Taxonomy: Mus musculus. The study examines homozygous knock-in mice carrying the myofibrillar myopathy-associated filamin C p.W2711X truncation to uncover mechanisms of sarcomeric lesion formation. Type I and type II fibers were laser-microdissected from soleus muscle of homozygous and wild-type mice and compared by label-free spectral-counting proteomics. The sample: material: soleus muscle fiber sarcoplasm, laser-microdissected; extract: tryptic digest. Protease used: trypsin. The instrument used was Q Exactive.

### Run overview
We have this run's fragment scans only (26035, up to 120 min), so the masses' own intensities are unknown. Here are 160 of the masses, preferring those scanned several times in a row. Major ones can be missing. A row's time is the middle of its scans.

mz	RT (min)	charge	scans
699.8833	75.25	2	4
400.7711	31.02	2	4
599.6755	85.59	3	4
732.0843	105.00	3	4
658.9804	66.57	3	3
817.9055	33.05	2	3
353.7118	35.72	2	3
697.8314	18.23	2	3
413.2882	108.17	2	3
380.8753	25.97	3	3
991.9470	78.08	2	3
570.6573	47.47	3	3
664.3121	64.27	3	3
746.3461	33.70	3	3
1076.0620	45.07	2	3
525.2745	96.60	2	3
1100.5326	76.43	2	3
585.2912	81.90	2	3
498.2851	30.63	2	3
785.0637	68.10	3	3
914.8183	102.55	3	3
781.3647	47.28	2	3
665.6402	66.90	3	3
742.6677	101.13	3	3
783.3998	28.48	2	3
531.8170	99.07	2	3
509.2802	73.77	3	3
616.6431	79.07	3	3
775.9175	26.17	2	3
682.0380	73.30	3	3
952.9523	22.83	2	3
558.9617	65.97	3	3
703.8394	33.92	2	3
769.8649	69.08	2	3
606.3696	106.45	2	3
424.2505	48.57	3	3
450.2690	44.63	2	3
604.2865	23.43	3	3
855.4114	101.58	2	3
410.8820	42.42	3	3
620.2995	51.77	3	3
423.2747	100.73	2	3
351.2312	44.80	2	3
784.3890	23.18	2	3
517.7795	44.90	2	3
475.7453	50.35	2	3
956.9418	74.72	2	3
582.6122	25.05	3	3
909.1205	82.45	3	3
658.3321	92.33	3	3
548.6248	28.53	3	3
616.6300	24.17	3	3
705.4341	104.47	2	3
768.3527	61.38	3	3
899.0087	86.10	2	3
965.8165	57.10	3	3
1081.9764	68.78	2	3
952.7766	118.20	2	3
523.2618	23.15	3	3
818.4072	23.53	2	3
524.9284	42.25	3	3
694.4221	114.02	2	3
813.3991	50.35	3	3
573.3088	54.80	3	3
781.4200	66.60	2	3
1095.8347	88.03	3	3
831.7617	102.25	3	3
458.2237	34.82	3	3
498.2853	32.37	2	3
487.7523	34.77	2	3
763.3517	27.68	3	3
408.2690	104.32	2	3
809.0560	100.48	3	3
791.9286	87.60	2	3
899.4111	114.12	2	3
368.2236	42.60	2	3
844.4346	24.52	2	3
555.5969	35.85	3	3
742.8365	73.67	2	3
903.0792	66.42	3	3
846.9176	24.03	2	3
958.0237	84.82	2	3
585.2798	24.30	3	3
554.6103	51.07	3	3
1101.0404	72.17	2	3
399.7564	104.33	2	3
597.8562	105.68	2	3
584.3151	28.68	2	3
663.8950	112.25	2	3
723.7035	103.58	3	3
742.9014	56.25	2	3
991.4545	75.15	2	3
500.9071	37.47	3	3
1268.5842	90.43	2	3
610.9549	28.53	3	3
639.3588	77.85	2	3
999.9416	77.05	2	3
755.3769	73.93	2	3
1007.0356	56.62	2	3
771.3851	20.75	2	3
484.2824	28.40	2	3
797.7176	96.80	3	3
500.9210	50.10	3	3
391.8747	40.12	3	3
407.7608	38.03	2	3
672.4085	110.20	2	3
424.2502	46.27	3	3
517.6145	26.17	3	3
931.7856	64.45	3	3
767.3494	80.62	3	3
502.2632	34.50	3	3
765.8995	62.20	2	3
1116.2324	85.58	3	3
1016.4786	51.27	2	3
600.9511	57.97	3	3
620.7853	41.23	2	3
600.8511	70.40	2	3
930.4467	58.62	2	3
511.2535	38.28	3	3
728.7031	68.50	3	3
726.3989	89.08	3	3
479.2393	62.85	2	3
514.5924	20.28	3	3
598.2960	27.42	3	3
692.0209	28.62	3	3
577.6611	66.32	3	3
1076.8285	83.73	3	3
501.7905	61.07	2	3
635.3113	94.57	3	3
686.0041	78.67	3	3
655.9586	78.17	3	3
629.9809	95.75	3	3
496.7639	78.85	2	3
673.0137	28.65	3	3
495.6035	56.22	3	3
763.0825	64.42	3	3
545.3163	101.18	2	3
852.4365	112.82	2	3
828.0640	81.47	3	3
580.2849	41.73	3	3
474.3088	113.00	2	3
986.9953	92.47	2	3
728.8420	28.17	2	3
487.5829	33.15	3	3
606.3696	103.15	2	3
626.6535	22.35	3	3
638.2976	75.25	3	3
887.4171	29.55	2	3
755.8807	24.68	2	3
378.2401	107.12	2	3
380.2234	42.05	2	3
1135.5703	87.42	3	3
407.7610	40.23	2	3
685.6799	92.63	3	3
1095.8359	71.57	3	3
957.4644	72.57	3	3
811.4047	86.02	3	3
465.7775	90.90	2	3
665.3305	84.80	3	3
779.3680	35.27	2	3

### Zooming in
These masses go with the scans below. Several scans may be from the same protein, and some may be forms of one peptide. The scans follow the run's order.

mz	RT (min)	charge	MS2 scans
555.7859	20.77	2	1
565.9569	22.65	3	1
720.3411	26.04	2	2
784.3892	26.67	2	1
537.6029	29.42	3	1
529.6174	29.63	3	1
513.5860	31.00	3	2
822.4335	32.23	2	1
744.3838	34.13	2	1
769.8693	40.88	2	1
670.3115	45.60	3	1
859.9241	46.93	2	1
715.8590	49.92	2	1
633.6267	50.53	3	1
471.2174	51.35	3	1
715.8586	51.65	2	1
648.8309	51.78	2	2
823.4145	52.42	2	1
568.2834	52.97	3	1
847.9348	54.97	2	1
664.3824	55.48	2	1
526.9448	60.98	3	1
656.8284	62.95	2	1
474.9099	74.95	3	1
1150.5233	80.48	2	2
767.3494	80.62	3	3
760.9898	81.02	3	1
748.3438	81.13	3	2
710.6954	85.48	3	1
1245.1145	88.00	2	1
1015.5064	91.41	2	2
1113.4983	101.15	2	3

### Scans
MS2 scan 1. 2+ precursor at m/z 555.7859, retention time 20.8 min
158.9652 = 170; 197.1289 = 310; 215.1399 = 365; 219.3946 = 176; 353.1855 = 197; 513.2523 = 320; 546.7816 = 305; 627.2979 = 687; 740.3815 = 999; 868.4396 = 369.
Ions assigned: 215.1399 a2, 353.1855 b3-18, 513.2523 y4, 546.7816 p-18^2+, 627.2979 y5, 740.3815 y6, 868.4396 y7
Sequence: EIQLNHSNR
Reliability: 99%
From: Myosin-2 (Myh2, G3UW82) (or a close relative)

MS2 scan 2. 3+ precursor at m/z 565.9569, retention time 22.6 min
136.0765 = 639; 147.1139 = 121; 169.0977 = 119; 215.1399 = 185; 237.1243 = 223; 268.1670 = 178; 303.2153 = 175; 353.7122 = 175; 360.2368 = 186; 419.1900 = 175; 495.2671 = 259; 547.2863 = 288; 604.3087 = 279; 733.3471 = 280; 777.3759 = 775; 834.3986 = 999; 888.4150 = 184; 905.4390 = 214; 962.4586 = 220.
Ions assigned: 136.0765 immonium Y, 147.1139 y1, 215.1399 internal LT, 268.1670 b2-17, 303.2153 y2, 547.2863 y4, 777.3759 y6, 888.4150 y7-17, 905.4390 y7
Sequence: [Carbamidomethyl]-VKELTYQTEEDRK
Reliability: 60%
From: Myosin-2 (Myh2, G3UW82) (or a close relative), if the peptide is right

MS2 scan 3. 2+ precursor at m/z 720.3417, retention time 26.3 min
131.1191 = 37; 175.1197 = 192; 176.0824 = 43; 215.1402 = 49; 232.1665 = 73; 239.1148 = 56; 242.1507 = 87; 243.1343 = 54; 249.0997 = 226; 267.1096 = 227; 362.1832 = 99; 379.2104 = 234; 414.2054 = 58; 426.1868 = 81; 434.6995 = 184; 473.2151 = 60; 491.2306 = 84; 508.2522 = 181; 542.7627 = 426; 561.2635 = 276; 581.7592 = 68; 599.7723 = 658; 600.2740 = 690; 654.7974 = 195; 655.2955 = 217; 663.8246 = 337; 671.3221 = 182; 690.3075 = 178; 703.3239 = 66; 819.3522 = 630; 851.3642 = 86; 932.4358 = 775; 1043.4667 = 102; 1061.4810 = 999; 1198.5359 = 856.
Ions assigned: 175.1197 y1, 215.1402 internal EL-28, 239.1148 internal HE-28, 242.1507 b2, 243.1343 internal EL, 249.0997 internal HE-18, 267.1096 internal HE, 362.1832 b3-17, 379.2104 b3, 491.2306 b4-17, 508.2522 b4, 561.2635 y4, 599.7723 y9^2+, 600.2740 y9^2+ iso1, 654.7974 y10-18^2+, 655.2955 y10-18^2+ iso1, 690.3075 y5, 819.3522 y6, 932.4358 y7, 1043.4667 y8-18, 1061.4810 y8, 1198.5359 y9
Sequence: IQHELEEAEE[Carbamidomethyl]R
Reliability: 25%
Could also be: IQHELEEAE[Carbamidomethyl]ER (25%); LQHELEEAE[Carbamidomethyl]ER (25%)
From: Myosin-2 (Myh2, G3UW82) (or a close relative), if the peptide is right

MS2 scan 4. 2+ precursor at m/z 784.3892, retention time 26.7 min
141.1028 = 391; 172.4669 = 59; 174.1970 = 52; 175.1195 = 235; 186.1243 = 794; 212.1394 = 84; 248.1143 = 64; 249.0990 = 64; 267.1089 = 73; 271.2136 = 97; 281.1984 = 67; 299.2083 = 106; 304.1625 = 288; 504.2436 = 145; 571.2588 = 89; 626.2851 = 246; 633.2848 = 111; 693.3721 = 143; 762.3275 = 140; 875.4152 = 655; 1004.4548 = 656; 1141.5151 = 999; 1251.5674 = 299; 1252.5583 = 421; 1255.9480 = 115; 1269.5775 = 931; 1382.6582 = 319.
Ions assigned: 175.1195 y1, 186.1243 b1, 249.0990 internal HE-18, 267.1089 internal HE, 271.2136 a2, 281.1984 b2-18, 299.2083 b2, 304.1625 y2, 504.2436 y4, 571.2588 y9^2+, 626.2851 y10-18^2+, 633.2848 y5, 693.3721 b5, 762.3275 y6, 875.4152 y7, 1004.4548 y8, 1141.5151 y9, 1251.5674 y10-18, 1252.5583 y10-17, 1269.5775 y10, 1382.6582 y11
Sequence: [Carbamidomethyl]-KIQHELEEAEER
Reliability: 45%
Could also be: [Carbamidomethyl]-KLQHELEEAEER (45%)
Mass alone cannot separate the I and L versions.
From: Myosin-2 (Myh2, G3UW82) (or a close relative)

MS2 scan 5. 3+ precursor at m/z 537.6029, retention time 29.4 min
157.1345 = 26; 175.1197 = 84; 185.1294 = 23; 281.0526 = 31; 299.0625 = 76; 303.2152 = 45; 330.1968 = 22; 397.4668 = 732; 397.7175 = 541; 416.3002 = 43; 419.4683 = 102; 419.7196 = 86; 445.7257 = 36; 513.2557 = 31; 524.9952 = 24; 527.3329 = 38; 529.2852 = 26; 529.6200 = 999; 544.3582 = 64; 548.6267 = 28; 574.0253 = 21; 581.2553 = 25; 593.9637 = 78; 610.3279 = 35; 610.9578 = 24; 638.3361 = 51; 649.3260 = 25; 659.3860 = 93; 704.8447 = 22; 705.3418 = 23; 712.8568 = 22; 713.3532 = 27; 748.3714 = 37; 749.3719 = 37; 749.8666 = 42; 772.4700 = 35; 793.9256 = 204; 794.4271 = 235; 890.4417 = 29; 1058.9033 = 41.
Ions assigned: 157.1345 a2, 175.1197 y1, 185.1294 b2, 303.2152 y2, 330.1968 y5^2+, 416.3002 y3, 527.3329 y4-17, 544.3582 y4, 581.2553 b5, 649.3260 y10^2+, 659.3860 y5, 704.8447 y11-18^2+, 705.3418 y11-18^2+ iso1, 772.4700 y6
Sequence: IAEKDEEIDQLKR with an aluminium ion in place of three protons (+23.958 Da); the site is not settled
Reliability: 40%
From: Myosin-2 (Myh2, G3UW82) (or a close relative), if the peptide is right

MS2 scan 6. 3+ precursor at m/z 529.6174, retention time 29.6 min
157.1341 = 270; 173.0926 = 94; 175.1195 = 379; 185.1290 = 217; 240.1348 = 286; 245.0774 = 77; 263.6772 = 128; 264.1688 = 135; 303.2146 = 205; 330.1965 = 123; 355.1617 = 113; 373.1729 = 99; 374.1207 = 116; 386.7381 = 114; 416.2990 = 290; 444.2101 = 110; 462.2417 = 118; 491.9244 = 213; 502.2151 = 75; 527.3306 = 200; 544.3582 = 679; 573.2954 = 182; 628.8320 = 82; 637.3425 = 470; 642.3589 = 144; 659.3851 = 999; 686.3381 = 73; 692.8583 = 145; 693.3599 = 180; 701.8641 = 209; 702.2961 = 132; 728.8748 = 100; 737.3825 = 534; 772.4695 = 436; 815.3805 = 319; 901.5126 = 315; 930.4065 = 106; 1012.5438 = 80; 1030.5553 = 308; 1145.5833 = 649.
Ions assigned: 157.1341 a2, 175.1195 y1, 185.1290 b2, 245.0774 internal DE, 264.1688 y4-17^2+, 303.2146 y2, 330.1965 y5^2+, 355.1617 internal EKD-18, 373.1729 internal EKD, 374.1207 internal DEE, 386.7381 y6^2+, 416.2990 y3, 444.2101 internal AEKD, 491.9244 y12^3+, 502.2151 internal EKDE, 527.3306 y4-17, 544.3582 y4, 573.2954 y9^2+, 628.8320 y10-17^2+, 637.3425 y10^2+, 642.3589 y5-17, 659.3851 y5, 686.3381 b6, 692.8583 y11-18^2+, 693.3599 y11-18^2+ iso1, 701.8641 y11^2+, 728.8748 y12-17^2+, 737.3825 y12^2+, 772.4695 y6, 815.3805 b7, 901.5126 y7, 1012.5438 y8-18, 1030.5553 y8, 1145.5833 y9
Sequence: IAEKDEEIDQLKR
Reliability: 99%
From: Myosin-2 (Myh2, G3UW82) (or a close relative)

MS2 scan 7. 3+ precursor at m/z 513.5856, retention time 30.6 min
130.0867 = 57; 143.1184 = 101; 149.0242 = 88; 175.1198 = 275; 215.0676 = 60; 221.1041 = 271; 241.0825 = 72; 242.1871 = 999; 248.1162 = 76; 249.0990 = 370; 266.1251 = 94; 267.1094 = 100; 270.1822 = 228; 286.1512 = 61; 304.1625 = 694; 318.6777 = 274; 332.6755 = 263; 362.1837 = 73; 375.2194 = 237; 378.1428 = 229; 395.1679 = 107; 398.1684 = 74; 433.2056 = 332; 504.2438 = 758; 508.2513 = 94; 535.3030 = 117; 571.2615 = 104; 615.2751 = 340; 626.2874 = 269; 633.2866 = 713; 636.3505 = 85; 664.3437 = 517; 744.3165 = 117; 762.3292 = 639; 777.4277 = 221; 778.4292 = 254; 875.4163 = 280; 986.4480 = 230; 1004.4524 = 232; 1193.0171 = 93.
Ions assigned: 175.1198 y1, 242.1871 a2, 249.0990 internal HE-18, 266.1251 internal QH, 267.1094 internal HE, 270.1822 b2, 286.1512 y2-18, 304.1625 y2, 332.6755 b5^2+, 395.1679 internal QHE, 433.2056 y3, 504.2438 y4, 508.2513 internal IQHE, 535.3030 b4, 571.2615 y9^2+, 615.2751 y5-18, 626.2874 y10-18^2+, 633.2866 y5, 636.3505 a5, 664.3437 b5, 744.3165 y6-18, 762.3292 y6, 777.4277 b6, 875.4163 y7, 986.4480 y8-18, 1004.4524 y8
Sequence: K[Formyl]IQHELEEAEER
Reliability: 85%
From: Myosin-2 (Myh2, G3UW82) (or a close relative)

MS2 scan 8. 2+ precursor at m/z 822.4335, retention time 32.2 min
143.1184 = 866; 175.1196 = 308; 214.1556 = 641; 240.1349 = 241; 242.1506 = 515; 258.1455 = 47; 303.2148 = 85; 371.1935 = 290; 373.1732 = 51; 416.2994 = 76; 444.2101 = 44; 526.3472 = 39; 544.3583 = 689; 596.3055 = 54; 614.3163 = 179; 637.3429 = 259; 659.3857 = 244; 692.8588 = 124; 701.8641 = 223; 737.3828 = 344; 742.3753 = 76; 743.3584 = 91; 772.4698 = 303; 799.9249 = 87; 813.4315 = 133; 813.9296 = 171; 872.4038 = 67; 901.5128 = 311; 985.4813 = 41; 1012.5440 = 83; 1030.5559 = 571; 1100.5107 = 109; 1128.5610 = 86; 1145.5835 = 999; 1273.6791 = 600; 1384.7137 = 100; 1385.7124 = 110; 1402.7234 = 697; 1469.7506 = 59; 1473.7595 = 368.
Relative to scan 6, this peptide measures about 57.02 Da heavier. Recurring here: that scan's y5, y6, y7, y8, y9, y10^2+, y11^2+ and y12^2+. Moved by the same mass: scan 6's b2 to 242.1506, b6 to 743.3584, b7 to 872.4038.
Ions assigned: 143.1184 a1, 175.1196 y1, 214.1556 a2, 240.1349 internal EK-18, 242.1506 b2, 258.1455 internal EK, 303.2148 y2, 371.1935 b3, 373.1732 internal EKD, 416.2994 y3, 444.2101 internal AEKD, 526.3472 y4-18, 544.3583 y4, 596.3055 b5-18, 614.3163 b5, 637.3429 y10^2+, 659.3857 y5, 692.8588 y11-18^2+, 701.8641 y11^2+, 737.3828 y12^2+, 743.3584 b6, 772.4698 y6, 813.4315 p-18^2+, 813.9296 p-17^2+, 872.4038 b7, 901.5128 y7, 985.4813 b8, 1012.5440 y8-18, 1030.5559 y8, 1100.5107 b9, 1128.5610 y9-17, 1145.5835 y9, 1273.6791 y10, 1384.7137 y11-18, 1385.7124 y11-18 iso1, 1402.7234 y11, 1469.7506 b12, 1473.7595 y12
Sequence: [Carbamidomethyl]-IAEKDEEIDQLKR
Reliability: 90%
From: Myosin-2 (Myh2, G3UW82) (or a close relative)

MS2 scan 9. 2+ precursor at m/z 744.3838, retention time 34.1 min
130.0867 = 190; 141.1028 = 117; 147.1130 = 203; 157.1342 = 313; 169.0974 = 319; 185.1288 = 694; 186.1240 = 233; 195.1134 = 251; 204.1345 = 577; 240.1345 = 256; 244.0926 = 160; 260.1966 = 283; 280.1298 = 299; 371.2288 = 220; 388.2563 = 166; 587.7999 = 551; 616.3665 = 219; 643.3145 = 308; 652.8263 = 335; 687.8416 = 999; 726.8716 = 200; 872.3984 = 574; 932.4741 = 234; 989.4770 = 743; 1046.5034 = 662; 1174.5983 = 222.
Ions assigned: 130.0867 y1-17, 147.1130 y1, 157.1342 a2, 185.1288 b2, 244.0926 internal DQ, 260.1966 y2, 371.2288 y3-17, 388.2563 y3, 587.7999 y9^2+, 616.3665 y5, 643.3145 y10-18^2+, 687.8416 y11^2+, 872.3984 b7, 1046.5034 y8, 1174.5983 y9
Sequence: IAEKDE[Carbamidomethyl]EIDQLK
Reliability: 20%
Could also be: IAEKDEE[Carbamidomethyl]IDQLK (20%); IAEK[Carbamidomethyl]DEEIDQLK (20%); IAEKD[Carbamidomethyl]EEIDQLK (15%)
Positional isomers that this scan does not fully resolve.
From: Myosin-2 (Myh2, G3UW82) (or a close relative), if the peptide is right

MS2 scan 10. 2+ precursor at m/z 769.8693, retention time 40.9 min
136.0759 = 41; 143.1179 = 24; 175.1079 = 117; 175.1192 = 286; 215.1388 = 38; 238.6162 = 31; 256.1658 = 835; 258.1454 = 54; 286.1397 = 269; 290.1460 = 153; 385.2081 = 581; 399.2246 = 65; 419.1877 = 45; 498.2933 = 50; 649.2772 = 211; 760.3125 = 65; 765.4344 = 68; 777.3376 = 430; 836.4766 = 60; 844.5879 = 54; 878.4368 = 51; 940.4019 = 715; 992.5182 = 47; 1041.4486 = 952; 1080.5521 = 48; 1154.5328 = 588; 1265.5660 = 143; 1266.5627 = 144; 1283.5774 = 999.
Ions assigned: 136.0759 immonium Y, 175.1192 y1, 215.1388 internal LT, 256.1658 b2, 258.1454 internal K[Formyl]E-28, 286.1397 internal K[Formyl]E, 290.1460 y2, 385.2081 b3, 399.2246 internal K[Formyl]EL, 419.1877 y3, 498.2933 b4, 649.2772 y5, 760.3125 y6-17, 777.3376 y6, 940.4019 y7, 1041.4486 y8, 1154.5328 y9, 1265.5660 y10-18, 1266.5627 y10-18 iso1, 1283.5774 y10
Sequence: VK[Formyl]ELTYQTEEDR
Reliability: 80%
Could also be: [Formyl]-VKELTYQTEEDR (10%)
Positional isomers that this scan does not fully resolve.
From: Myosin-2 (Myh2, G3UW82) (or a close relative)

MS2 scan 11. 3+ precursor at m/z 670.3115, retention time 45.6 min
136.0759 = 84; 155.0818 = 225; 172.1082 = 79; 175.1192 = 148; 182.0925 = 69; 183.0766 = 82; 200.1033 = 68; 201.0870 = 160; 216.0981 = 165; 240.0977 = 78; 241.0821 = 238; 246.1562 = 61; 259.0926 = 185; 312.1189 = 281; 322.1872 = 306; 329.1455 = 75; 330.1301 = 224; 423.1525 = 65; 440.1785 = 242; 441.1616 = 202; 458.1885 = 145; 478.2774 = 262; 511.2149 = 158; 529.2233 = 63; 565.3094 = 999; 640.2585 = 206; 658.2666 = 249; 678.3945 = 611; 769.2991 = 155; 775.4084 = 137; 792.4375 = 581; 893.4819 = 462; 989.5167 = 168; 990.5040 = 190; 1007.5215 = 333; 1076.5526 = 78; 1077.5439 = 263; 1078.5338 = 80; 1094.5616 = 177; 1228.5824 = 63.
Ions assigned: 172.1082 a2, 175.1192 y1, 182.0925 b2-18, 183.0766 b2-17, 200.1033 b2, 201.0870 internal AE, 216.0981 internal QS, 241.0821 internal EE-18, 259.0926 internal EE, 312.1189 b3-17, 322.1872 y2, 329.1455 b3, 330.1301 internal AEE, 440.1785 b4-18, 441.1616 b4-17, 458.1885 b4, 478.2774 y3, 511.2149 b5-18, 529.2233 b5, 565.3094 y4, 640.2585 b6-18, 658.2666 b6, 678.3945 y5, 769.2991 b7-18, 775.4084 y6-17, 792.4375 y6, 893.4819 y7, 989.5167 y8-18, 990.5040 y8-17, 1007.5215 y8, 1076.5526 y9-18, 1094.5616 y9
Sequence: QAEEAEEQSNTNLSK[Formyl]FR
Reliability: 90%
From: Myosin-2 (Myh2, G3UW82)

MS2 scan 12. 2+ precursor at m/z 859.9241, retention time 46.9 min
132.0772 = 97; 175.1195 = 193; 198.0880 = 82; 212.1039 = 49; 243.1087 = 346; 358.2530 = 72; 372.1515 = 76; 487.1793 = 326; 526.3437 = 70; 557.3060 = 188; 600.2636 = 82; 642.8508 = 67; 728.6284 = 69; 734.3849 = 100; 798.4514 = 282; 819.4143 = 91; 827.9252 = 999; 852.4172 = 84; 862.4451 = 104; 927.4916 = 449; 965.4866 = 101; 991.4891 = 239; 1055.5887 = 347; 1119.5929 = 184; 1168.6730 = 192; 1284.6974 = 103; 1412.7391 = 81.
Ions assigned: 175.1195 y1, 243.1087 b2, 372.1515 b3, 487.1793 b4, 557.3060 y5-64, 600.2636 b5, 734.3849 y6, 798.4514 y7-64, 827.9252 p-64^2+, 862.4451 y7, 927.4916 y8-64, 991.4891 y8, 1055.5887 y9-64, 1119.5929 y9, 1168.6730 y10-64, 1412.7391 y12-64
Sequence: [Carbamidomethyl]-GQEDLKEQLAM[Oxidation]VER
Reliability: 70%
From: Myosin-2 (Myh2, G3UW82) (or a close relative), if the peptide is right

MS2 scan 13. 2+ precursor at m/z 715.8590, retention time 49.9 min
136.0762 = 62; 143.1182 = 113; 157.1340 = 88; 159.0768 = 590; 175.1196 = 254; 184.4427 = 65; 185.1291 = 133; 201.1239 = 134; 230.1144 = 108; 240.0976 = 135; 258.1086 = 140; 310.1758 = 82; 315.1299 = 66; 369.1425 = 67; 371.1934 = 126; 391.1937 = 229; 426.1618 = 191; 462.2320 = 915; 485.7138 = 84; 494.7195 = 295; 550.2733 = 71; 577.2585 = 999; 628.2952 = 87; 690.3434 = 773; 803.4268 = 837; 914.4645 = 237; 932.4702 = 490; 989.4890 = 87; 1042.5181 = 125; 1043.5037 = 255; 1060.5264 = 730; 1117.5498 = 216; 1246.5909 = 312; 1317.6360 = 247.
Ions assigned: 157.1340 a2, 159.0768 internal AS, 175.1196 y1, 185.1291 b2, 230.1144 internal AE[Carbamidomethyl]-28, 240.0976 internal AE[Carbamidomethyl]-18, 258.1086 internal AE[Carbamidomethyl], 315.1299 internal E[Carbamidomethyl]Q, 371.1934 b3, 391.1937 y3, 462.2320 y4, 577.2585 y5, 628.2952 b5, 690.3434 y6, 803.4268 y7, 914.4645 y8-18, 932.4702 y8, 1042.5181 y9-18, 1043.5037 y9-17, 1060.5264 y9, 1246.5909 y10, 1317.6360 y11
Sequence: IAE[Carbamidomethyl]QELLDASER
Reliability: 75%
From: Myosin-2 (Myh2, G3UW82) (or a close relative), if the peptide is right

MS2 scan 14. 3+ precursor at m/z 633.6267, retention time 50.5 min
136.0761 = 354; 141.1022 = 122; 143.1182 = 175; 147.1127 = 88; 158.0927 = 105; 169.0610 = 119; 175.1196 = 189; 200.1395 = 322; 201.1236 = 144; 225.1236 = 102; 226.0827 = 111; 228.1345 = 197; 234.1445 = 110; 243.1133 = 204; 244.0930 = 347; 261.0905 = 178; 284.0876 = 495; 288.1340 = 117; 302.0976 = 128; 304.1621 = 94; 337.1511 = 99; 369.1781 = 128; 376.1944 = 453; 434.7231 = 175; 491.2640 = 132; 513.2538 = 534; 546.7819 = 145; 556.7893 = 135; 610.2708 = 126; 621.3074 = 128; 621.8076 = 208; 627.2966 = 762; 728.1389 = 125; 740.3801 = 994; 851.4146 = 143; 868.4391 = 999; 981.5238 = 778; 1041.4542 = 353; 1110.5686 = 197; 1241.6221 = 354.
Compared with scan 1, the neutral mass is about 788.30 Da heavier. The peaks in common include scan 1's y4, y5, y6 and y7.
Ions assigned: 158.0927 y1-17, 169.0610 b2-18, 175.1196 y1, 200.1395 internal LN-28, 226.0827 internal NE-18, 228.1345 internal LN, 244.0930 internal NE, 261.0905 internal EM, 284.0876 b3-18, 302.0976 b3, 376.1944 y3, 434.7231 y7^2+, 491.2640 y8^2+, 513.2538 y4, 546.7819 y9-18^2+, 610.2708 y5-17, 621.3074 y10^2+, 627.2966 y5, 740.3801 y6, 851.4146 y7-17, 868.4391 y7, 981.5238 y8, 1110.5686 y9
Sequence: EGDLNEMEIQLNHSNR
Reliability: 99%
From: Myosin-2 (Myh2, G3UW82) (or a close relative)

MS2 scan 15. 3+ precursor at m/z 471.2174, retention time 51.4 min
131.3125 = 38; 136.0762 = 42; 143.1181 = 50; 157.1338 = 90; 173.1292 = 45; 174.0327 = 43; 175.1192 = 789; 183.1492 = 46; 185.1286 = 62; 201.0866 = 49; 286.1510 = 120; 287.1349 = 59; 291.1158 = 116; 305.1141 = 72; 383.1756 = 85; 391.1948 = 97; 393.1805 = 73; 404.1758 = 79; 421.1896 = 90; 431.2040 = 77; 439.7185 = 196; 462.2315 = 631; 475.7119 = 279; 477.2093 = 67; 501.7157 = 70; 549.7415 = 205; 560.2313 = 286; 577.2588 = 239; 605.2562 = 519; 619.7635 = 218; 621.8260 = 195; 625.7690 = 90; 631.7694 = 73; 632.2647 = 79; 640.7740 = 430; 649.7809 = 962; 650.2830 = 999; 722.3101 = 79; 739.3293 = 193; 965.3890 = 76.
Ions assigned: 157.1338 a2, 175.1192 y1, 185.1286 b2, 201.0866 internal AE, 286.1510 y2-18, 287.1349 y2-17, 391.1948 y3, 462.2315 y4, 549.7415 y9^2+, 560.2313 y5-17, 577.2588 y5, 605.2562 y10-18^2+, 640.7740 y11-18^2+, 649.7809 y11^2+, 650.2830 y11^2+ iso1, 722.3101 b6
Sequence: IAEQELLDASER with a calcium ion in place of two protons (+37.947 Da) (unlocalised)
Reliability: 90%
From: Myosin-2 (Myh2, G3UW82) (or a close relative)

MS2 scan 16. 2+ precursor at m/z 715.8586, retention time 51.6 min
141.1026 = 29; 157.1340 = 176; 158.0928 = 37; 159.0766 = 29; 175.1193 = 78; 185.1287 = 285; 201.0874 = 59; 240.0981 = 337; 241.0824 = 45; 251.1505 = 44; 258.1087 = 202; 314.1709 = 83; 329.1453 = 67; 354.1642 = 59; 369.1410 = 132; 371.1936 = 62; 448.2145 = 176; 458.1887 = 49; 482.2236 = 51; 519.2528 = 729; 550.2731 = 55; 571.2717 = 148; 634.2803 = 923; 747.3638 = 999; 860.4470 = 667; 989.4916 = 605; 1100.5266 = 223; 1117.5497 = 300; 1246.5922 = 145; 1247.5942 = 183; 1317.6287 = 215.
Ions assigned: 157.1340 a2, 158.0928 y1-17, 159.0766 internal AS, 175.1193 y1, 185.1287 b2, 201.0874 internal AE, 240.0981 internal EQ-18, 258.1087 internal EQ, 314.1709 b3, 329.1453 internal AEQ, 371.1936 internal QEL, 448.2145 y3, 458.1887 internal AEQE, 519.2528 y4, 550.2731 y9-18^2+, 571.2717 b5, 634.2803 y5, 747.3638 y6, 860.4470 y7, 989.4916 y8, 1100.5266 y9-17, 1117.5497 y9, 1246.5922 y10, 1247.5942 y10 iso1, 1317.6287 y11
Sequence: IAEQELLDASE[Carbamidomethyl]R
Reliability: 75%
From: Myosin-2 (Myh2, G3UW82) (or a close relative), if the peptide is right

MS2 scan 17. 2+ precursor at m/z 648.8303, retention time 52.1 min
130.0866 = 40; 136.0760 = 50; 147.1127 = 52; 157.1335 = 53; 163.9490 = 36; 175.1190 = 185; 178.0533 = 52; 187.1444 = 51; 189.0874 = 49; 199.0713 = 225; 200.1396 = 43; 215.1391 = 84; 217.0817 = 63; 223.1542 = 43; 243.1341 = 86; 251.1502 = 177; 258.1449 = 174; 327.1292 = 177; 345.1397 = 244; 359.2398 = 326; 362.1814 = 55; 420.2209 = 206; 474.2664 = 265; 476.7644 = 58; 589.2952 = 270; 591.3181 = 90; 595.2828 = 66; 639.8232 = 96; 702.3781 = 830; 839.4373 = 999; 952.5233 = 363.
Ions assigned: 175.1190 y1, 189.0874 a2, 199.0713 b2-18, 217.0817 b2, 223.1542 internal LH-28, 251.1502 internal LH, 327.1292 b3-18, 345.1397 b3, 359.2398 y3, 420.2209 y7^2+, 474.2664 y4, 476.7644 y8^2+, 589.2952 y5, 591.3181 y10^2+, 595.2828 b5, 639.8232 p-18^2+, 702.3781 y6, 839.4373 y7, 952.5233 y8
Sequence: DTQLHLDDALR
Reliability: 99%
From: Myosin-2 (Myh2, G3UW82) (or a close relative)

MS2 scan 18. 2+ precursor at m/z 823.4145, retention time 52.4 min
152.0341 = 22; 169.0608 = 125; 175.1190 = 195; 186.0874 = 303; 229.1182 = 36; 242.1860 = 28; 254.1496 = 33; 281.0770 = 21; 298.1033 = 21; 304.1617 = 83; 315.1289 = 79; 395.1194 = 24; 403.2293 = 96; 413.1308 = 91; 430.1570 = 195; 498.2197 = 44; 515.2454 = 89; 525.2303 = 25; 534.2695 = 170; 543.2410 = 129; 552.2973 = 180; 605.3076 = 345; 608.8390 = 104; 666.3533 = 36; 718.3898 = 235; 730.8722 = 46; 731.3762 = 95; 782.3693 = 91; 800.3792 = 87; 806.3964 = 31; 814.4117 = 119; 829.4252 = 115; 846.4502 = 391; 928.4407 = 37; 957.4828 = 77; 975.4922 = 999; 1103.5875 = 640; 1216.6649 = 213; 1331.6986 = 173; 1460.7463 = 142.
Ions assigned: 169.0608 b2-17, 175.1190 y1, 186.0874 b2, 229.1182 internal DL, 242.1860 internal LK, 298.1033 b3-17, 304.1617 y2, 315.1289 b3, 403.2293 y3, 413.1308 b4-17, 430.1570 b4, 515.2454 a5, 525.2303 b5-18, 534.2695 y4, 543.2410 b5, 552.2973 y9^2+, 605.3076 y5, 608.8390 y10^2+, 666.3533 y11^2+, 718.3898 y6, 730.8722 y12^2+, 782.3693 b7-18, 800.3792 b7, 814.4117 p-18^2+, 829.4252 y7-17, 846.4502 y7, 928.4407 b8, 957.4828 y8-18, 975.4922 y8, 1103.5875 y9, 1216.6649 y10, 1331.6986 y11, 1460.7463 y12
Sequence: GQEDLKEQLAMVER
Reliability: 99%
From: Myosin-2 (Myh2, G3UW82) (or a close relative)

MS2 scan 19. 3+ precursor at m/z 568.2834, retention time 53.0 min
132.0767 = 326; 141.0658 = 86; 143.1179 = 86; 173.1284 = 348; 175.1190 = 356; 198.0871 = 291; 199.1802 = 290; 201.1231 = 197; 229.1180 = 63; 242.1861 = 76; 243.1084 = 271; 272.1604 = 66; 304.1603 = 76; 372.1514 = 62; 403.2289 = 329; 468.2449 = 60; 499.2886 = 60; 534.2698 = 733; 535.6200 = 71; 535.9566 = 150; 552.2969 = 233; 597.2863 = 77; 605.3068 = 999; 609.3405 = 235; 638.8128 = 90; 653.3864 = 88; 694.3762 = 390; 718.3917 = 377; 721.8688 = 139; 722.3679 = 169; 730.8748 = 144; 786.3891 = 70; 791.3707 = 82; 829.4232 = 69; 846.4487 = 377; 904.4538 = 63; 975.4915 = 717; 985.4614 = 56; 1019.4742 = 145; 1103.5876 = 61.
Relative to scan 18, this peptide measures about 57.01 Da heavier. The peaks in common include that scan's y4, y5, y6, y7, y8, y9, y9^2+ and y12^2+. Moved by the same mass: scan 18's b2 to 243.1084, b3 to 372.1514, b8 to 985.4614.
Ions assigned: 175.1190 y1, 201.1231 internal DL-28, 229.1180 internal DL, 242.1861 internal LK, 243.1084 b2, 304.1603 y2, 372.1514 b3, 403.2289 y3, 499.2886 internal LKEQ, 534.2698 y4, 552.2969 y9^2+, 605.3068 y5, 718.3917 y6, 721.8688 y12-18^2+, 722.3679 y12-18^2+ iso1, 730.8748 y12^2+, 786.3891 y13-17^2+, 829.4232 y7-17, 846.4487 y7, 975.4915 y8, 985.4614 b8, 1103.5876 y9
Sequence: [Carbamidomethyl]-GQEDLKEQLAMVER
Reliability: 75%
From: Myosin-2 (Myh2, G3UW82) (or a close relative), if the peptide is right

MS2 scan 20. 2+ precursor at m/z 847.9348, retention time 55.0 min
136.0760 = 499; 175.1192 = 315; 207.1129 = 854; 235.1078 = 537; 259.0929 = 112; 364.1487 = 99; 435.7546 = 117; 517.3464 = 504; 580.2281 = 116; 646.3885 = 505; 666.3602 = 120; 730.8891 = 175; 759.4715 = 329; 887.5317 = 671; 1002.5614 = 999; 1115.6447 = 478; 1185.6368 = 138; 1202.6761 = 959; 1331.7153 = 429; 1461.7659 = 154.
Ions assigned: 136.0760 immonium Y, 175.1192 y1, 207.1129 a2, 235.1078 b2, 259.0929 internal EE, 364.1487 b3, 435.7546 y7-17^2+, 517.3464 y4, 580.2281 b5, 646.3885 y5, 666.3602 y11^2+, 730.8891 y12^2+, 759.4715 y6, 887.5317 y7, 1002.5614 y8, 1115.6447 y9, 1185.6368 y10-17, 1202.6761 y10, 1331.7153 y11
Sequence: AYEESLDQLETLKR
Reliability: 99%
From: Myosin-2 (Myh2, G3UW82) (or a close relative)

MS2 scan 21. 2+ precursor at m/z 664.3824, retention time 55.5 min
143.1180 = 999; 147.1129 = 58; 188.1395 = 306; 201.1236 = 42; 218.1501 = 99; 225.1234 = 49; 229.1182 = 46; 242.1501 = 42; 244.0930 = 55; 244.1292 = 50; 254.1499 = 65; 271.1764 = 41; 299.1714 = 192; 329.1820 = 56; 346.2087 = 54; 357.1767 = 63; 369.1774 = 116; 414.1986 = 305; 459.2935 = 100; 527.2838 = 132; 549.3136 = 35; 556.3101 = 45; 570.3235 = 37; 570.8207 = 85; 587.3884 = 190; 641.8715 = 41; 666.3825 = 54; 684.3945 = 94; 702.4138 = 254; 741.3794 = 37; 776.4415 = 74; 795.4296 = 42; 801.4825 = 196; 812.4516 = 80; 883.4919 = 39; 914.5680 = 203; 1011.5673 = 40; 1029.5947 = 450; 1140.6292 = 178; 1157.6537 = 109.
Ions assigned: 143.1180 a1, 147.1129 y1, 201.1236 y2-17, 218.1501 y2, 229.1182 internal DL, 242.1501 internal LQ, 244.0930 internal QD, 244.1292 internal DK, 271.1764 a2, 299.1714 b2, 329.1820 y3-17, 346.2087 y3, 357.1767 internal QDL, 414.1986 b3, 459.2935 y4, 527.2838 b4, 570.3235 y10-18^2+, 570.8207 y10-17^2+, 587.3884 y5, 702.4138 y6, 741.3794 b6, 801.4825 y7, 914.5680 y8, 1029.5947 y9, 1140.6292 y10-17, 1157.6537 y10
Sequence: [Carbamidomethyl]-LQDLVDKLQAK
Reliability: 90%
From: Myosin-2 (Myh2, G3UW82) (or a close relative)

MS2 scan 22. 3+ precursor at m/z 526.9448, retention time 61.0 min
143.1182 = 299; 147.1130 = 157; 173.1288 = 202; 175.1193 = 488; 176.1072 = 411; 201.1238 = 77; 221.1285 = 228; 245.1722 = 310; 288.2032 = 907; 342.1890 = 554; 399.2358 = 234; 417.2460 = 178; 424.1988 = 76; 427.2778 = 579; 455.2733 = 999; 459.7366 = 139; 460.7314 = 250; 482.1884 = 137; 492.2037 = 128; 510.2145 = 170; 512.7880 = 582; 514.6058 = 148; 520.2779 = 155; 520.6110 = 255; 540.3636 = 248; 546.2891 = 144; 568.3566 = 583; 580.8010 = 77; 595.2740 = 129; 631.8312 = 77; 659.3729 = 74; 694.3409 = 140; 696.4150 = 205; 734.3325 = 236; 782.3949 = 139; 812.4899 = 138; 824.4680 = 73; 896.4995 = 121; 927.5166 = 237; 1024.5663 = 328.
Ions assigned: 175.1193 y1, 288.2032 y2, 342.1890 b3, 399.2358 y3-18, 417.2460 y3, 427.2778 a4, 455.2733 b4, 460.7314 b8^2+, 540.3636 a5, 546.2891 y4, 568.3566 b5, 659.3729 y5, 694.3409 b12-17^2+, 696.4150 b6
Sequence: RANLLQAEIEELR with an aluminium ion in place of three protons (+23.958 Da) (unlocalised)
Reliability: 90%
From: Myosin-2 (Myh2, G3UW82) (or a close relative)

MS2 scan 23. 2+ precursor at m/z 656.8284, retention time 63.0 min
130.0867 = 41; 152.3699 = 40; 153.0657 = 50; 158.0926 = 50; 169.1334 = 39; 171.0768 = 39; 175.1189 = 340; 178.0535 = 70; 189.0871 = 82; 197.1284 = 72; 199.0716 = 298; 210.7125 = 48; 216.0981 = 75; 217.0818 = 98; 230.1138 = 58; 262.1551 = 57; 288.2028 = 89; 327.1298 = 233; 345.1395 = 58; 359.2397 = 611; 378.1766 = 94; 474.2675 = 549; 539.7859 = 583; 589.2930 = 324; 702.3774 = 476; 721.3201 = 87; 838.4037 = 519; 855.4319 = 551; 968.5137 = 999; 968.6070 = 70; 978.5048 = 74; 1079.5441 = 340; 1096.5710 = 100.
Compared with scan 17, this peptide measures about 16.00 Da heavier. Recurring here: that scan's b2, b3, y1, y3, y4, y5 and y6. Moved by the same mass: that scan's y7 to 855.4319, y8 to 968.5137.
Ions assigned: 158.0926 y1-17, 175.1189 y1, 189.0871 a2, 199.0716 b2-18, 217.0818 b2, 230.1138 internal TQ, 288.2028 y2, 327.1298 b3-18, 345.1395 b3, 359.2397 y3, 474.2675 y4, 539.7859 y9-18^2+, 589.2930 y5, 702.3774 y6, 838.4037 y7-17, 855.4319 y7, 968.5137 y8, 1079.5441 y9-17, 1096.5710 y9
Sequence: DTQLH[Oxidation]LDDALR
Reliability: 90%
From: Myosin-2 (Myh2, G3UW82) (or a close relative)

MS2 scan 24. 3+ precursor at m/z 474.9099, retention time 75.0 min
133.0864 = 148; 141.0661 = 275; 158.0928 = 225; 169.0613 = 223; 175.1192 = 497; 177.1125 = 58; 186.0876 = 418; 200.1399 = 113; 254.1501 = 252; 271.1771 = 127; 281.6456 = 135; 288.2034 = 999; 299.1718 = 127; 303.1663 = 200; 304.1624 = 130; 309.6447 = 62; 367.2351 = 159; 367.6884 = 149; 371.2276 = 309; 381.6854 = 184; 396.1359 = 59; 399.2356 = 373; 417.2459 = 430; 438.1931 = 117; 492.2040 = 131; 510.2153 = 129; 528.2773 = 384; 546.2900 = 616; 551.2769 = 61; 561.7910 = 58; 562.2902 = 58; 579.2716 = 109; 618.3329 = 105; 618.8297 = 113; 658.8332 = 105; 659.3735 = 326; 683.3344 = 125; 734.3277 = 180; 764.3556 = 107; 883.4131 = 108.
Ions assigned: -
Sequence: unknown

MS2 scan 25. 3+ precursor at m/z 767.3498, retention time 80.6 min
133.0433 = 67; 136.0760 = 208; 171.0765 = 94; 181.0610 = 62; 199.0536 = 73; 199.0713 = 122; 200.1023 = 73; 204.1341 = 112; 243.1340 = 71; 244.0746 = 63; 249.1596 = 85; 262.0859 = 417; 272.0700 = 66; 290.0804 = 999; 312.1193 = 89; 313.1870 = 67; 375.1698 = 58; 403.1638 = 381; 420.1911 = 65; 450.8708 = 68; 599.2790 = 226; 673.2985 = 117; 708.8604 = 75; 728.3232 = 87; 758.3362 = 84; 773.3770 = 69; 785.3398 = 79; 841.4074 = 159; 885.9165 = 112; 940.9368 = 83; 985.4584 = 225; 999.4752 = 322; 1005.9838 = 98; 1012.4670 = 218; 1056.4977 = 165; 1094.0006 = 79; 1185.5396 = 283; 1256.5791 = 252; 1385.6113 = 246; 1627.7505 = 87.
Ions assigned: 133.0433 a1, 200.1023 internal QA, 204.1341 y2, 243.1340 internal EL, 262.0859 a2, 272.0700 b2-18, 290.0804 b2, 313.1870 internal LQA, 375.1698 a3, 403.1638 b3, 599.2790 y5, 673.2985 b6, 785.3398 y6, 940.9368 y17-17^2+, 985.4584 y8, 1005.9838 y18^2+, 1056.4977 y9, 1185.5396 y10, 1256.5791 y11, 1385.6113 y12, 1627.7505 y14
Sequence: C[Carbamidomethyl]ELQAALEEAEASLE[Carbamidomethyl]HEEGK
Reliability: 20%
Could also be: C[Carbamidomethyl]ELQAALEEAE[Carbamidomethyl]ASLEHEEGK (15%); C[Carbamidomethyl]EIQAALEEAE[Carbamidomethyl]ASLEHEEGK (15%)
From: Myosin-2 (Myh2, G3UW82) (or a close relative), if the peptide is right

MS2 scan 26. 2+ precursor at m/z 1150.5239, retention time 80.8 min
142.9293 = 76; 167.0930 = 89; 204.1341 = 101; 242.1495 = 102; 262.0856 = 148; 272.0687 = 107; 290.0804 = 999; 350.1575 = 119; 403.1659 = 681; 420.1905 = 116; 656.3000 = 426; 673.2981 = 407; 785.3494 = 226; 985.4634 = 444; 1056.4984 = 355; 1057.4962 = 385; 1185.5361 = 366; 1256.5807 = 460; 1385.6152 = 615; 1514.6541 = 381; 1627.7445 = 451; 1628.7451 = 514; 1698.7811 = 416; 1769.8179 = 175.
Ions assigned: 204.1341 y2, 242.1495 internal LQ, 262.0856 a2, 272.0687 b2-18, 290.0804 b2, 403.1659 b3, 656.3000 y5, 673.2981 b6, 785.3494 y6, 985.4634 y8, 1056.4984 y9, 1057.4962 y9 iso1, 1185.5361 y10, 1256.5807 y11, 1385.6152 y12, 1514.6541 y13, 1627.7445 y14, 1628.7451 y14 iso1, 1698.7811 y15, 1769.8179 y16
Sequence: C[Carbamidomethyl]ELQAALEEAEASLEH[Carbamidomethyl]EEGK
Reliability: 30%
Could also be: C[Carbamidomethyl]EIQAALEEAEASLEH[Carbamidomethyl]EEGK (30%); C[Carbamidomethyl]ELQAALEEAEASLEHEE[Carbamidomethyl]GK (5%); C[Carbamidomethyl]ELQAALEEAEASLEHE[Carbamidomethyl]EGK (5%)
From: Myosin-2 (Myh2, G3UW82) (or a close relative), if the peptide is right

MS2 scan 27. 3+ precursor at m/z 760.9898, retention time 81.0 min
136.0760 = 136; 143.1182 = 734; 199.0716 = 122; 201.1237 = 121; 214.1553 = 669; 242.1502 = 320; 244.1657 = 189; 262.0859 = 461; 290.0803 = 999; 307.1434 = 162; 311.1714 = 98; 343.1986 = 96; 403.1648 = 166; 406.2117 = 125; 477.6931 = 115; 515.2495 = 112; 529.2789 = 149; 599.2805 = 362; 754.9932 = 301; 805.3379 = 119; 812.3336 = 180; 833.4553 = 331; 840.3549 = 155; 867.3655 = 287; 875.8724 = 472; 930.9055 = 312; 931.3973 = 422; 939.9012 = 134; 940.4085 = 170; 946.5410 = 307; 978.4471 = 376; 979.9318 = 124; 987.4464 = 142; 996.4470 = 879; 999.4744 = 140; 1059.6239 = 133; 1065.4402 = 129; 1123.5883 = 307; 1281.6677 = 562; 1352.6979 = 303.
Ions assigned: 201.1237 internal SL, 214.1553 internal LQ-28, 242.1502 internal LQ, 262.0859 a2, 290.0803 b2, 403.1648 b3, 599.2805 y5, 754.9932 p-18^3+, 840.3549 y15^2+, 867.3655 y16-17^2+, 875.8724 y16^2+, 930.9055 y17-18^2+, 931.3973 y17-17^2+, 939.9012 y17^2+, 940.4085 y17^2+ iso1, 987.4464 y18-18^2+, 996.4470 y18^2+, 999.4744 y9
Sequence: C[Carbamidomethyl]ELQAALEEAEASLEHEEGK and a calcium ion in place of two protons (+37.947 Da), position not fixed by the fragments
Reliability: 20%
Could also be: C[Carbamidomethyl]EIQAALEEAEASLEHEEGK + a calcium ion in place of two protons (+37.947 Da) (site open) (20%)
Mass alone cannot separate the I and L versions.
From: Myosin-2 (Myh2, G3UW82) (or a close relative), if the peptide is right

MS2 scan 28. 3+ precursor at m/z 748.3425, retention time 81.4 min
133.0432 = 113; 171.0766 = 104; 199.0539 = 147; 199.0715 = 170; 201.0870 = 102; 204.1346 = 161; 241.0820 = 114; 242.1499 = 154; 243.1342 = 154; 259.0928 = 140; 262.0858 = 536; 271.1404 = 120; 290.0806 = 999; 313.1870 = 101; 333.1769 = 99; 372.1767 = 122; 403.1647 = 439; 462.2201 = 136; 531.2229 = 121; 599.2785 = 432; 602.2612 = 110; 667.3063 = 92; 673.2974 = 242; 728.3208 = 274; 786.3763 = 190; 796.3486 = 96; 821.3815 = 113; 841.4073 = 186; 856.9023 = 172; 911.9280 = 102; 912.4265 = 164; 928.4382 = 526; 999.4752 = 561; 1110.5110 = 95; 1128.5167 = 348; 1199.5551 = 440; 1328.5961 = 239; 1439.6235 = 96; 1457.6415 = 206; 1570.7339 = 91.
Ions assigned: 133.0432 a1, 201.0870 internal EA, 204.1346 y2, 241.0820 internal EE-18, 242.1499 internal LQ, 243.1342 internal EL, 259.0928 internal EE, 262.0858 a2, 271.1404 internal QAA, 290.0806 b2, 313.1870 internal LQA, 333.1769 y3, 372.1767 internal LEE, 403.1647 b3, 462.2201 y4, 531.2229 b4, 599.2785 y5, 602.2612 b5, 673.2974 b6, 728.3208 y6, 786.3763 b7, 821.3815 y15^2+, 841.4073 y7, 856.9023 y16^2+, 911.9280 y17-18^2+, 912.4265 y17-17^2+, 928.4382 y8, 999.4752 y9, 1110.5110 y10-18, 1128.5167 y10, 1199.5551 y11, 1328.5961 y12, 1439.6235 y13-18, 1457.6415 y13, 1570.7339 y14
Sequence: C[Carbamidomethyl]ELQAALEEAEASLEHEEGK
Reliability: 50%
Could also be: C[Carbamidomethyl]EIQAALEEAEASLEHEEGK (50%)
Mass alone cannot separate the I and L versions.
From: Myosin-2 (Myh2, G3UW82) (or a close relative)

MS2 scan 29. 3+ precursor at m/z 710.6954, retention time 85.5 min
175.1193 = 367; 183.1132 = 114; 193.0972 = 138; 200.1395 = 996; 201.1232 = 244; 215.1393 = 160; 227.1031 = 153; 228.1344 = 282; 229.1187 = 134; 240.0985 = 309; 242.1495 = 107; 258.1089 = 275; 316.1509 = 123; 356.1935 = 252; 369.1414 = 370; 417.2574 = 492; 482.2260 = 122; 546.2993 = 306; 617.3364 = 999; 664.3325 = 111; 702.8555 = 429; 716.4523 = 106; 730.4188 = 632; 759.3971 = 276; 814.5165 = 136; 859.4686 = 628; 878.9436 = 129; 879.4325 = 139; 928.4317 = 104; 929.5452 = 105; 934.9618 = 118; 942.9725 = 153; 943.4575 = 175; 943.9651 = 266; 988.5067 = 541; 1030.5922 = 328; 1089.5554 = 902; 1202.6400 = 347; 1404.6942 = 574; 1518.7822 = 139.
Ions assigned: 175.1193 y1, 183.1132 internal IS-18, 200.1395 a2, 201.1232 internal IS, 215.1393 internal LT, 228.1344 b2, 229.1187 internal DL, 240.0985 internal QE-18, 242.1495 internal LQ, 258.1089 internal QE, 316.1509 internal ISD, 356.1935 b3, 417.2574 y4, 546.2993 y5, 617.3364 y6, 702.8555 y13^2+, 730.4188 y7, 759.3971 y14^2+, 859.4686 y8, 878.9436 y16-18^2+, 879.4325 y16-17^2+, 928.4317 b8, 942.9725 y17-18^2+, 943.4575 y17-17^2+, 943.9651 y17-17^2+ iso1, 988.5067 y9, 1089.5554 y10, 1202.6400 y11, 1404.6942 y13
Sequence: NLQQEISDLTEQ[Deamidated]IAEGGKR
Reliability: 99%
From: Myosin-2 (Myh2, G3UW82) (or a close relative)

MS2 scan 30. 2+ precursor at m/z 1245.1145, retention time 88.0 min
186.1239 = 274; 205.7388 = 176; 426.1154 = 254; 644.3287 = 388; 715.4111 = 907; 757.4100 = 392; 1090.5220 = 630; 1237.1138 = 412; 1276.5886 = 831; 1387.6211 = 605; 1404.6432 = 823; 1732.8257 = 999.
Ions assigned: 186.1239 b1, 644.3287 b5, 715.4111 y6, 757.4100 b6, 1090.5220 y9, 1276.5886 y11, 1387.6211 y12-17, 1404.6432 y12, 1732.8257 y15
Sequence: [Carbamidomethyl]-KLETDISQIQGEMEDIVQEAR
Reliability: 35%
From: Myosin-2 (Myh2, G3UW82) (or a close relative), if the peptide is right

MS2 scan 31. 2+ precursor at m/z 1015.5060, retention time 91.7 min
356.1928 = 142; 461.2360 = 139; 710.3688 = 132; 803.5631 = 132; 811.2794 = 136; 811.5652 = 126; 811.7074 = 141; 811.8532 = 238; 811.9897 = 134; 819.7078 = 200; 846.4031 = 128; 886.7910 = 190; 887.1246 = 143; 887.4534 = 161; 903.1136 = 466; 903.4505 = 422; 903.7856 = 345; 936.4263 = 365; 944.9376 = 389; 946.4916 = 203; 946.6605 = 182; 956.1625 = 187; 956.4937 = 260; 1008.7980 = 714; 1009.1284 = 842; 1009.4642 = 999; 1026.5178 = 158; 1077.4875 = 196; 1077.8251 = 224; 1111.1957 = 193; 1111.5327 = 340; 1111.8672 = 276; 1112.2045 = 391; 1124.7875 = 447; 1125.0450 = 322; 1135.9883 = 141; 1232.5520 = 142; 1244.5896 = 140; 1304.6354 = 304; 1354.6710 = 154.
Ions assigned: 356.1928 b3, 461.2360 y5, 1304.6354 y12
Sequence: NLQQEISDLTE[Carbamidomethyl]QIAEGGK
Reliability: 20%
Could also be: NLQQEISD[Carbamidomethyl]LTEQIAEGGK (15%)
Positional isomers that this scan does not fully resolve.
From: Myosin-2 (Myh2, G3UW82) (or a close relative), if the peptide is right

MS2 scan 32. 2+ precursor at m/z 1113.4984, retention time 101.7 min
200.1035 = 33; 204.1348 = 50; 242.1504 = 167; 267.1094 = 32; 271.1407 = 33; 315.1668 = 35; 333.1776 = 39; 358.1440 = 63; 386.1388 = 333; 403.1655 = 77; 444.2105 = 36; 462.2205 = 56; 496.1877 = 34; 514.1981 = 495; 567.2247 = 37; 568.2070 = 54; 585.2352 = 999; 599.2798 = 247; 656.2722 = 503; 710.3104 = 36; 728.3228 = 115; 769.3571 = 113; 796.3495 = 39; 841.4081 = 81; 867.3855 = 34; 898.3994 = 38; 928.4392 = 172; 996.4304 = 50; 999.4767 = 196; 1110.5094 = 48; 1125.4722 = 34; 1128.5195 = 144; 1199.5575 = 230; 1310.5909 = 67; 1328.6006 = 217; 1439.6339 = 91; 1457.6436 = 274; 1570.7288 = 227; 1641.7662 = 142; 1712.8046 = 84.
Ions assigned: 204.1348 y2, 267.1094 internal EH, 315.1668 y3-18, 333.1776 y3, 403.1655 b3, 444.2105 y4-18, 462.2205 y4, 496.1877 b4-18, 514.1981 b4, 567.2247 b5-18, 568.2070 b5-17, 585.2352 b5, 599.2798 y5, 656.2722 b6, 710.3104 y6-18, 728.3228 y6, 769.3571 b7, 841.4081 y7, 898.3994 b8, 928.4392 y8, 999.4767 y9, 1110.5094 y10-18, 1128.5195 y10, 1199.5575 y11, 1310.5909 y12-18, 1328.6006 y12, 1439.6339 y13-18, 1457.6436 y13, 1570.7288 y14, 1641.7662 y15, 1712.8046 y16
Sequence: C[Carbamidomethyl]ELQ[Ammonia-loss]AALEEAEASLEHEEGK
Reliability: 35%
Could also be: C[Carbamidomethyl]EIQ[Ammonia-loss]AALEEAEASLEHEEGK (35%)
Mass alone cannot separate the I and L versions.
From: Myosin-2 (Myh2, G3UW82) (or a close relative), if the peptide is right

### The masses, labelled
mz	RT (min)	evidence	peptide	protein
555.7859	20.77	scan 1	EIQLNHSNR	Myh2 (or a close relative)
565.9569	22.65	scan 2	[Carbamidomethyl]-VKELTYQTEEDRK (uncertain)	Myh2 (or a close relative), if the peptide is right
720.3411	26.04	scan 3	IQHELEEAEE[Carbamidomethyl]R (only a guess)	Myh2 (or a close relative), if the peptide is right
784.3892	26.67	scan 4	[Carbamidomethyl]-KIQHELEEAEER (I or L uncertain)	Myh2 (or a close relative)
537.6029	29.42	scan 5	IAEKDEEIDQLKR plus an aluminium ion in place of three protons (+23.958 Da), site not determined (only a guess)	Myh2 (or a close relative), if the peptide is right
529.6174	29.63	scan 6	IAEKDEEIDQLKR	Myh2 (or a close relative)
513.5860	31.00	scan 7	K[Formyl]IQHELEEAEER	Myh2 (or a close relative)
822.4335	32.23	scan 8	[Carbamidomethyl]-IAEKDEEIDQLKR	Myh2 (or a close relative)
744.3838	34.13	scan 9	IAEKDE[Carbamidomethyl]EIDQLK (only a guess)	Myh2 (or a close relative), if the peptide is right
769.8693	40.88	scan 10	VK[Formyl]ELTYQTEEDR (site uncertain)	Myh2 (or a close relative)
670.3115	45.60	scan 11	QAEEAEEQSNTNLSK[Formyl]FR	Myh2
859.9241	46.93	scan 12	[Carbamidomethyl]-GQEDLKEQLAM[Oxidation]VER (uncertain)	Myh2 (or a close relative), if the peptide is right
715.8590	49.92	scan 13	IAE[Carbamidomethyl]QELLDASER (uncertain)	Myh2 (or a close relative), if the peptide is right
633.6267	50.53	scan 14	EGDLNEMEIQLNHSNR	Myh2 (or a close relative)
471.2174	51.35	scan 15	IAEQELLDASER, carrying a calcium ion in place of two protons (+37.947 Da) at an undetermined site	Myh2 (or a close relative)
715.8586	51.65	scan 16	IAEQELLDASE[Carbamidomethyl]R (uncertain)	Myh2 (or a close relative), if the peptide is right
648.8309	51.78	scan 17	DTQLHLDDALR	Myh2 (or a close relative)
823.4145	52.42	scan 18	GQEDLKEQLAMVER	Myh2 (or a close relative)
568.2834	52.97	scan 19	[Carbamidomethyl]-GQEDLKEQLAMVER (uncertain)	Myh2 (or a close relative), if the peptide is right
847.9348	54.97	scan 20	AYEESLDQLETLKR	Myh2 (or a close relative)
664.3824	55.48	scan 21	[Carbamidomethyl]-LQDLVDKLQAK	Myh2 (or a close relative)
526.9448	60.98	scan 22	RANLLQAEIEELR + an aluminium ion in place of three protons (+23.958 Da) (site open)	Myh2 (or a close relative)
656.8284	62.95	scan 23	DTQLH[Oxidation]LDDALR	Myh2 (or a close relative)
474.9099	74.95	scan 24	unassigned	-
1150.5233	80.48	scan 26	C[Carbamidomethyl]ELQAALEEAEASLEH[Carbamidomethyl]EEGK (only a guess)	Myh2 (or a close relative), if the peptide is right
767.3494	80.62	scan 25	C[Carbamidomethyl]ELQAALEEAEASLE[Carbamidomethyl]HEEGK (only a guess)	Myh2 (or a close relative), if the peptide is right
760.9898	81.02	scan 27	C[Carbamidomethyl]ELQAALEEAEASLEHEEGK, carrying a calcium ion in place of two protons (+37.947 Da) at an undetermined site (only a guess)	Myh2 (or a close relative), if the peptide is right
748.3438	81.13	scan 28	C[Carbamidomethyl]ELQAALEEAEASLEHEEGK (I or L uncertain)	Myh2 (or a close relative)
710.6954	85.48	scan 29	NLQQEISDLTEQ[Deamidated]IAEGGKR	Myh2 (or a close relative)
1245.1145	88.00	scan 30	[Carbamidomethyl]-KLETDISQIQGEMEDIVQEAR (only a guess)	Myh2 (or a close relative), if the peptide is right
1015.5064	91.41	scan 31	NLQQEISDLTE[Carbamidomethyl]QIAEGGK (only a guess)	Myh2 (or a close relative), if the peptide is right
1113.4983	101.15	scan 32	C[Carbamidomethyl]ELQ[Ammonia-loss]AALEEAEASLEHEEGK (only a guess)	Myh2 (or a close relative), if the peptide is right

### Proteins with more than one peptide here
- Scans 1, 4, 6, 7, 8, 10, 11, 14, 15, 17, 18, 20, 21, 22, 23, 28 and 29: 14 peptides of Myosin-2 (Myh2, G3UW82). These scans cover residues 1494-1507, 1511-1529, 1545-1564, 1583-1595, 1626-1641, 1659-1696, 1708-1719, 1854-1865, 1871-1881 and 1888-1916 of its 1942 residues. 13 of the peptides could also come from a close relative. Scans 2, 3, 5, 9, 12, 13, 16, 19, 25, 26, 27, 30, 31 and 32 may belong here too.